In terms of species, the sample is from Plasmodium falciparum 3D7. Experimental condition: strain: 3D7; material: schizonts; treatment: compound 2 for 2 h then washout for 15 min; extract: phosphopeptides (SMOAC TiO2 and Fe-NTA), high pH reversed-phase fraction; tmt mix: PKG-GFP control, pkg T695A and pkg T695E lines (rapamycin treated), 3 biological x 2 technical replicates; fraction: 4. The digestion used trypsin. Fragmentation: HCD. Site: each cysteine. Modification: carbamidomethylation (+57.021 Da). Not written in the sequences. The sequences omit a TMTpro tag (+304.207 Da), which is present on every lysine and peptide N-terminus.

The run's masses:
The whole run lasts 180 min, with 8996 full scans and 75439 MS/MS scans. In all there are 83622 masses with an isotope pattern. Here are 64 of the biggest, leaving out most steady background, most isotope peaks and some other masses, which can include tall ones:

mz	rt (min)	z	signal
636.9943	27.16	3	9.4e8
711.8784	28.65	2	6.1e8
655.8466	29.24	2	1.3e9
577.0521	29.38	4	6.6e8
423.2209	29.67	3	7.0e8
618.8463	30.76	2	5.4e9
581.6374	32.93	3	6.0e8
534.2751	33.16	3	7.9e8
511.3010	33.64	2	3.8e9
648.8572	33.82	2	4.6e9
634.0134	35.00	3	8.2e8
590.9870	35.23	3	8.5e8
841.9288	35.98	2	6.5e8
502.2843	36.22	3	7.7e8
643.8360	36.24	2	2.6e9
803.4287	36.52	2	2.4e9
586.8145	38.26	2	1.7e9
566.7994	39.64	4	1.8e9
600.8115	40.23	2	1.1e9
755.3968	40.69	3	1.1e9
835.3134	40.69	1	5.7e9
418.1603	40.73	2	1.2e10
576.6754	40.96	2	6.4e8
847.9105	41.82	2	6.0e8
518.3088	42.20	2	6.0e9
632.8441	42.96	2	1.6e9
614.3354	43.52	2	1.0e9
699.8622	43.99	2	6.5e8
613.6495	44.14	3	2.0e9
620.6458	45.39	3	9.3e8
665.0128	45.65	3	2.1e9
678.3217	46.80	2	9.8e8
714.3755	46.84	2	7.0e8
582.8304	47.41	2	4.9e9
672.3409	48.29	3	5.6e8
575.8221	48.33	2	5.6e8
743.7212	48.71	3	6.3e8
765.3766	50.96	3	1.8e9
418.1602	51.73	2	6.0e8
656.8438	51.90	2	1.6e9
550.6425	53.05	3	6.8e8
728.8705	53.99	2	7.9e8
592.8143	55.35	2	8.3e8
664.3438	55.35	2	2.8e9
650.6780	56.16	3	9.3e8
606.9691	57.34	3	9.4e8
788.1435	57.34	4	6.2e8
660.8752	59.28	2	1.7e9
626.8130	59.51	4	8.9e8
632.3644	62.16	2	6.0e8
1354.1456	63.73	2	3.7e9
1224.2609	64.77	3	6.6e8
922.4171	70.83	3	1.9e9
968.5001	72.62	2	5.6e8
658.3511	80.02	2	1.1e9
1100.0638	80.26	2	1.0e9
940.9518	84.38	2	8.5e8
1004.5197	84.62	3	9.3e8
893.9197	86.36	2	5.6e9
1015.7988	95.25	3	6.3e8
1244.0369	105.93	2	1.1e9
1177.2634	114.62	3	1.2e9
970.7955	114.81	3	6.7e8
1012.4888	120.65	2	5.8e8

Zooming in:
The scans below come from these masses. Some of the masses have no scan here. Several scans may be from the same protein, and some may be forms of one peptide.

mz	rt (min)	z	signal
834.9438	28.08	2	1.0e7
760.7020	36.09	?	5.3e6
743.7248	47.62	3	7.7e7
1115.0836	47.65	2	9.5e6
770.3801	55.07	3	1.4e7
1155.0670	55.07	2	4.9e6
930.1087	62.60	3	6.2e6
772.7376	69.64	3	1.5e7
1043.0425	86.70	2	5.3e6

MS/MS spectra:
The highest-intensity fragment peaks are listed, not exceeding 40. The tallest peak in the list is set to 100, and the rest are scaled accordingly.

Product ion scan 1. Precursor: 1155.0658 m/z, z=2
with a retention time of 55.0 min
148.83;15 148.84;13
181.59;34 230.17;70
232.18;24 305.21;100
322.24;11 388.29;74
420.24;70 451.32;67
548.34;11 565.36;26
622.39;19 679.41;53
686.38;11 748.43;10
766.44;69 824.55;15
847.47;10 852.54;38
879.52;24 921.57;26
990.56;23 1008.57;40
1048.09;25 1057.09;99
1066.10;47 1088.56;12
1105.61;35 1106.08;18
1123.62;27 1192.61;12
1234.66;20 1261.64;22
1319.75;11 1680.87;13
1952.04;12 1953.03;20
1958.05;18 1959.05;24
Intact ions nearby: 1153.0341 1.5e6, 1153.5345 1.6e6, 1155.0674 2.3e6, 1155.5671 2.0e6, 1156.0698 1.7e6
Annotation: 451.32 [y1 +K], 565.36 [y2 +N], 622.39 [y3 +G], 679.41 [y4 +G], 766.44 [y5 +S], 879.52 [y6 +I], 1008.57 [y7 +E], 420.24 [b1 +D], 852.54 [b2 +K], 548.34 [y2-NH3], 748.43 [y5-H2O], 990.56 [y7-H2O], 1192.61 [y9-H3PO4], 921.57 [b3-H3PO4], 1088.56 [b4-H3PO4], 824.55 [a2], 1106.08 [precursor-H3PO4 2+], 305.21 [cleaved tag]
Best match: DKS[+79.9663]S[+79.9663]DEISGGNK
How sure: near certain, 99%
Runners-up: none found
From: Vacuolar protein sorting-associated protein 9, putative (PF3D7_0815800, Q8IAZ5)

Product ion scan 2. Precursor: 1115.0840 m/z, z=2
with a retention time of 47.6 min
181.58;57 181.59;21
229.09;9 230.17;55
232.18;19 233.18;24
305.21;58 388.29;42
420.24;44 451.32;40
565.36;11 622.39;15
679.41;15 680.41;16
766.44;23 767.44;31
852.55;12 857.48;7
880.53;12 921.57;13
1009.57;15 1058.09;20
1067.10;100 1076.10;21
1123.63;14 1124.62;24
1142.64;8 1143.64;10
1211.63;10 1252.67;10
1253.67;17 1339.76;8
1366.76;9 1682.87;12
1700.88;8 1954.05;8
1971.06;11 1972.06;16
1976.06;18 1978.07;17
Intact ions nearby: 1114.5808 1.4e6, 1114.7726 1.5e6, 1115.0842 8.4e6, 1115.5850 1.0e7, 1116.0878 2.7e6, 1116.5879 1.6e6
Relative to scan 1, the neutral mass is about 79.96 Da lighter. Shared peaks include that scan's b1, b2, y1, y2, y3, y4 and y5.
Annotation: 451.32 [y1 +K], 565.36 [y2 +N], 622.39 [y3 +G], 679.41 [y4 +G], 766.44 [y5 +S], 420.24 [b1 +D], 852.55 [b2 +K], 921.57 [b3-H3PO4], 1123.63 [b5-H3PO4], 1252.67 [b6-H3PO4], 229.09 [int(GGN)], 305.21 [cleaved tag]
Best match: DKS[+79.9663]SDEISGGNK
How sure: likely, 65%
Runners-up: DKSS[+79.9663]DEISGGNK, long shot, 35%
The peaks do not settle the modification site.
From: Vacuolar protein sorting-associated protein 9, putative (PF3D7_0815800, Q8IAZ5)

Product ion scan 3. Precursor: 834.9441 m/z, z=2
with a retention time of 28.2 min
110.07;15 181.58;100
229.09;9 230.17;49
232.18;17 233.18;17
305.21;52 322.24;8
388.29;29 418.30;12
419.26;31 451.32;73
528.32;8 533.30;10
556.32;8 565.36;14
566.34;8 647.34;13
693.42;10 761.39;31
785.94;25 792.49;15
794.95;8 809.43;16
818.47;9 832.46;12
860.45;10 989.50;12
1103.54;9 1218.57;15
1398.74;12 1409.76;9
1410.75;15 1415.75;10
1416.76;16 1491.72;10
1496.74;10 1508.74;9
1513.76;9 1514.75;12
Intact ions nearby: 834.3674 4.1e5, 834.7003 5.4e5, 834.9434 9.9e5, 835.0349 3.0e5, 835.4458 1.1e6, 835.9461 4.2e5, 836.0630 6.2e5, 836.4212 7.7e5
Annotation: 451.32 [y1 +K], 566.34 [y2 +D], 809.43 [y4 +EN], 419.26 [b1 +N], 533.30 [b2 +N], 647.34 [b3 +N], 761.39 [b4 +N], 860.45 [b5 +V], 989.50 [b6 +E], 1103.54 [b7 +N], 1218.57 [b8 +D], 832.46 [a5], 305.21 [cleaved tag]
Best match: NNNNVENDK
How sure: near certain, 99%
Runners-up: none found
From: Vacuolar protein sorting-associated protein 9, putative (PF3D7_0815800, Q8IAZ5)

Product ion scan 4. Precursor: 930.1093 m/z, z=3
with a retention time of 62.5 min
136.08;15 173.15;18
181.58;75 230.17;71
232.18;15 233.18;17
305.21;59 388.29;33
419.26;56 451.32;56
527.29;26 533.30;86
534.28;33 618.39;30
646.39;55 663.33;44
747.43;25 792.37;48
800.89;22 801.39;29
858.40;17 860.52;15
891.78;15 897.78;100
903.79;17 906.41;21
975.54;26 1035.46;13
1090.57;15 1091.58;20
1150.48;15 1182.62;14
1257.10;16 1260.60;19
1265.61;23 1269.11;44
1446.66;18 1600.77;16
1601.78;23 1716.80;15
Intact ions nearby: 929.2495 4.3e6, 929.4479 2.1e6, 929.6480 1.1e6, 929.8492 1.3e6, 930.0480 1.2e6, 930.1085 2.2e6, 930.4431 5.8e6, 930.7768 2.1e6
Annotation: 451.32 [y1 +K], 527.29 [y6 2+], 1182.62 [y7 +E], 419.26 [b1 +N], 533.30 [b2 +N], 646.39 [b3 +I], 747.43 [b4 +T], 860.52 [b5 +L], 975.54 [b6 +D], 1090.57 [b7 +D], 1600.77 [y11-H3PO4], 800.89 [y11-H3PO4 2+], 858.40 [y12-H3PO4 2+], 618.39 [a3], 136.08 [imm Y], 305.21 [cleaved tag], 801.39 [y11-H3PO4 2+ M+1], 1601.78 [y11-H3PO4 M+1]
Best match: NNITLDDGS[+79.9663]YEEQSCARK
How sure: near certain, 98%
Runners-up: none found
From: Vacuolar protein sorting-associated protein 9, putative (PF3D7_0815800, Q8IAZ5)

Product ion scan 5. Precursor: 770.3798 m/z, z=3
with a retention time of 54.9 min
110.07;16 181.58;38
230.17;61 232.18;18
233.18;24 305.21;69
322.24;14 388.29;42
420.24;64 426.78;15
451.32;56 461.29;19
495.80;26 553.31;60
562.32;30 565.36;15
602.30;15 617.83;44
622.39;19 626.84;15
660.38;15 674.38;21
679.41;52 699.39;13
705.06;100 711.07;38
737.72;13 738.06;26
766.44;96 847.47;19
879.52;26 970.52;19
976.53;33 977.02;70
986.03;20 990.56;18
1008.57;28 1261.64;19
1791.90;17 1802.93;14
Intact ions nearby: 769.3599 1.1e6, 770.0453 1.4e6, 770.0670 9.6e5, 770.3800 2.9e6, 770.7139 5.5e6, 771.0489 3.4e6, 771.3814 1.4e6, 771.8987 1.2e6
The same neutral mass as scan 1, at another charge and at about the same time. The peaks in common include that scan's b1, y1, y2, y3, y4, y5, y6 and y7.
Annotation: 451.32 [y1 +K], 565.36 [y2 +N], 622.39 [y3 +G], 679.41 [y4 +G], 766.44 [y5 +S], 879.52 [y6 +I], 1008.57 [y7 +E], 420.24 [b1 +D], 426.78 [b2 2+ +K], 990.56 [y7-H2O], 461.29 [b3-H3PO4 2+], 602.30 [b5-H3PO4 2+], 737.72 [precursor-H3PO4 3+], 305.21 [cleaved tag], 738.06 [precursor-H3PO4 3+ M+1]
Best match: DKS[+79.9663]S[+79.9663]DEISGGNK
How sure: near certain, 99%
Runners-up: none found
From: Vacuolar protein sorting-associated protein 9, putative (PF3D7_0815800, Q8IAZ5)

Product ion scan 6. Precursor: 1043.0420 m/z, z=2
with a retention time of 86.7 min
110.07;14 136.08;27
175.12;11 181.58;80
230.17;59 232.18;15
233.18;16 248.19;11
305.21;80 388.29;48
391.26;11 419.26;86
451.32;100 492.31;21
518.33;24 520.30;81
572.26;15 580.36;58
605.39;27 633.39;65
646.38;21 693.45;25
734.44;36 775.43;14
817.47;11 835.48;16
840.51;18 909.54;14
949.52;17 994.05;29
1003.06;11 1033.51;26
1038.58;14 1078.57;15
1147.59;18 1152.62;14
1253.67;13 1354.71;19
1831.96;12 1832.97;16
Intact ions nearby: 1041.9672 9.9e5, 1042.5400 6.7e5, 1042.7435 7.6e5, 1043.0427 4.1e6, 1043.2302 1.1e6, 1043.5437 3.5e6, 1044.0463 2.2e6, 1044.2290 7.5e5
Annotation: 451.32 [y1 +K], 580.36 [y2 +E], 693.45 [y3 +I], 840.51 [y4 +F], 419.26 [b1 +N], 520.30 [b2 +T], 633.39 [b3 +I], 734.44 [b4 +T], 835.48 [b5 +T], 949.52 [b6 +N], 1078.57 [b7 +E], 909.54 [y5-H3PO4], 1038.58 [y6-H3PO4], 1152.62 [y7-H3PO4], 1253.67 [y8-H3PO4], 1354.71 [y9-H3PO4], 817.47 [b5-H2O], 1147.59 [b8-H3PO4], 391.26 [a1], 492.31 [a2], 605.39 [a3], 994.05 [precursor-H3PO4 2+], 305.21 [cleaved tag]
Best match: NTITTNES[+79.9663]FIEK
How sure: near certain, 99%
Runners-up: none found
From: Vacuolar protein sorting-associated protein 9, putative (PF3D7_0815800, Q8IAZ5)

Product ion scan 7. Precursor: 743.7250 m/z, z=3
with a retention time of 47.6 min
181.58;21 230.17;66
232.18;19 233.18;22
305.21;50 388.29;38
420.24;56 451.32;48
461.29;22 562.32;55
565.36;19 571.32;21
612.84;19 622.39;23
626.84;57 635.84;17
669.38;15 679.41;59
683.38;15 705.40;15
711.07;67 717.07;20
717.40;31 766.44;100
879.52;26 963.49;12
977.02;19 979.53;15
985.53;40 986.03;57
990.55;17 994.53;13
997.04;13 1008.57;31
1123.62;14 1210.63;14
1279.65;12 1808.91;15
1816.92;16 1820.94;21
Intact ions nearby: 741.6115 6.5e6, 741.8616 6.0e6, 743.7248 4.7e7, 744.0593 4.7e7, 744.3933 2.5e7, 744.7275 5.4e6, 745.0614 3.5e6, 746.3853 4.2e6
Relative to scan 1, this peptide measures about 79.96 Da lighter. Recurring here: that scan's b1, y1, y2, y3, y4, y5, y6 and y7.
Annotation: 451.32 [y1 +K], 565.36 [y2 +N], 622.39 [y3 +G], 679.41 [y4 +G], 766.44 [y5 +S], 879.52 [y6 +I], 1008.57 [y7 +E], 1210.63 [y9 +SD], 420.24 [b1 +D], 990.55 [y7-H2O], 1279.65 [y10-H3PO4], 461.29 [b3-H3PO4 2+], 1123.62 [b5-H3PO4], 562.32 [b5-H3PO4 2+], 626.84 [b6-H3PO4 2+], 683.38 [b7-H3PO4 2+], 711.07 [precursor-H3PO4 3+], 305.21 [cleaved tag]
Best match: DKS[+79.9663]SDEISGGNK
How sure: near certain, 98%
Runners-up: none found
From: Vacuolar protein sorting-associated protein 9, putative (PF3D7_0815800, Q8IAZ5)

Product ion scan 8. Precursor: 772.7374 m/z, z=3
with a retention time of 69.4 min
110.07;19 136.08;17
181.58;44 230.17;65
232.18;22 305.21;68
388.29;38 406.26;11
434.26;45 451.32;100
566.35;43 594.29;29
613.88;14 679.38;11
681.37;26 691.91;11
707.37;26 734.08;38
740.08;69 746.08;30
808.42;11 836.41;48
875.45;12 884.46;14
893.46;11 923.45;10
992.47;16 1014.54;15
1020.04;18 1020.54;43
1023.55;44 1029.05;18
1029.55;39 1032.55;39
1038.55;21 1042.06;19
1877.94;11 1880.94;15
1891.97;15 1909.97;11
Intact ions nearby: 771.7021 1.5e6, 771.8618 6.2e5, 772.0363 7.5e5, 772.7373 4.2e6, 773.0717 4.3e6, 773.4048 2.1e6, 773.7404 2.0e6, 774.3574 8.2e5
Annotation: 451.32 [y1 +K], 566.35 [y2 +D], 681.37 [y3 +D], 613.88 [y5 2+ +LK], 434.26 [b1 +E], 594.29 [b2 +C], 707.37 [b3 +L], 836.41 [b4 +E], 923.45 [b5 +S], 691.91 [y7-H3PO4 2+], 992.47 [b6-H3PO4], 884.46 [b10-H3PO4 2+], 406.26 [a1], 679.38 [a3], 808.42 [a4], 740.08 [precursor-H3PO4 3+], 305.21 [cleaved tag]
Best match: ECLESS[+79.9663]LKDDK
How sure: very likely, 95%
Runners-up: none found
From: Vacuolar protein sorting-associated protein 9, putative (PF3D7_0815800, Q8IAZ5)

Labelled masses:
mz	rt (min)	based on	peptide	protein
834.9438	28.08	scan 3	NNNNVENDK	Vacuolar protein sorting-associated protein 9, putative (Q8IAZ5)
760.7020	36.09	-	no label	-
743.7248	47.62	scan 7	DKS[+79.9663]SDEISGGNK	Vacuolar protein sorting-associated protein 9, putative (Q8IAZ5)
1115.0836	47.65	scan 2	DKS[+79.9663]SDEISGGNK (site uncertain)	Vacuolar protein sorting-associated protein 9, putative (Q8IAZ5)
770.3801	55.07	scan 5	DKS[+79.9663]S[+79.9663]DEISGGNK	Vacuolar protein sorting-associated protein 9, putative (Q8IAZ5)
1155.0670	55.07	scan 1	DKS[+79.9663]S[+79.9663]DEISGGNK	Vacuolar protein sorting-associated protein 9, putative (Q8IAZ5)
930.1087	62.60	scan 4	NNITLDDGS[+79.9663]YEEQSCARK	Vacuolar protein sorting-associated protein 9, putative (Q8IAZ5)
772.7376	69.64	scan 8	ECLESS[+79.9663]LKDDK	Vacuolar protein sorting-associated protein 9, putative (Q8IAZ5)
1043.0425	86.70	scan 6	NTITTNES[+79.9663]FIEK	Vacuolar protein sorting-associated protein 9, putative (Q8IAZ5)

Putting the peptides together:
- Scans 1, 2, 3, 4, 5, 6, 7 and 8: 5 peptides of Vacuolar protein sorting-associated protein 9, putative (PF3D7_0815800, Q8IAZ5). These scans cover residues 878-888, 891-908, 997-1008, 1039-1047 and 1213-1224 of its 1833 residues.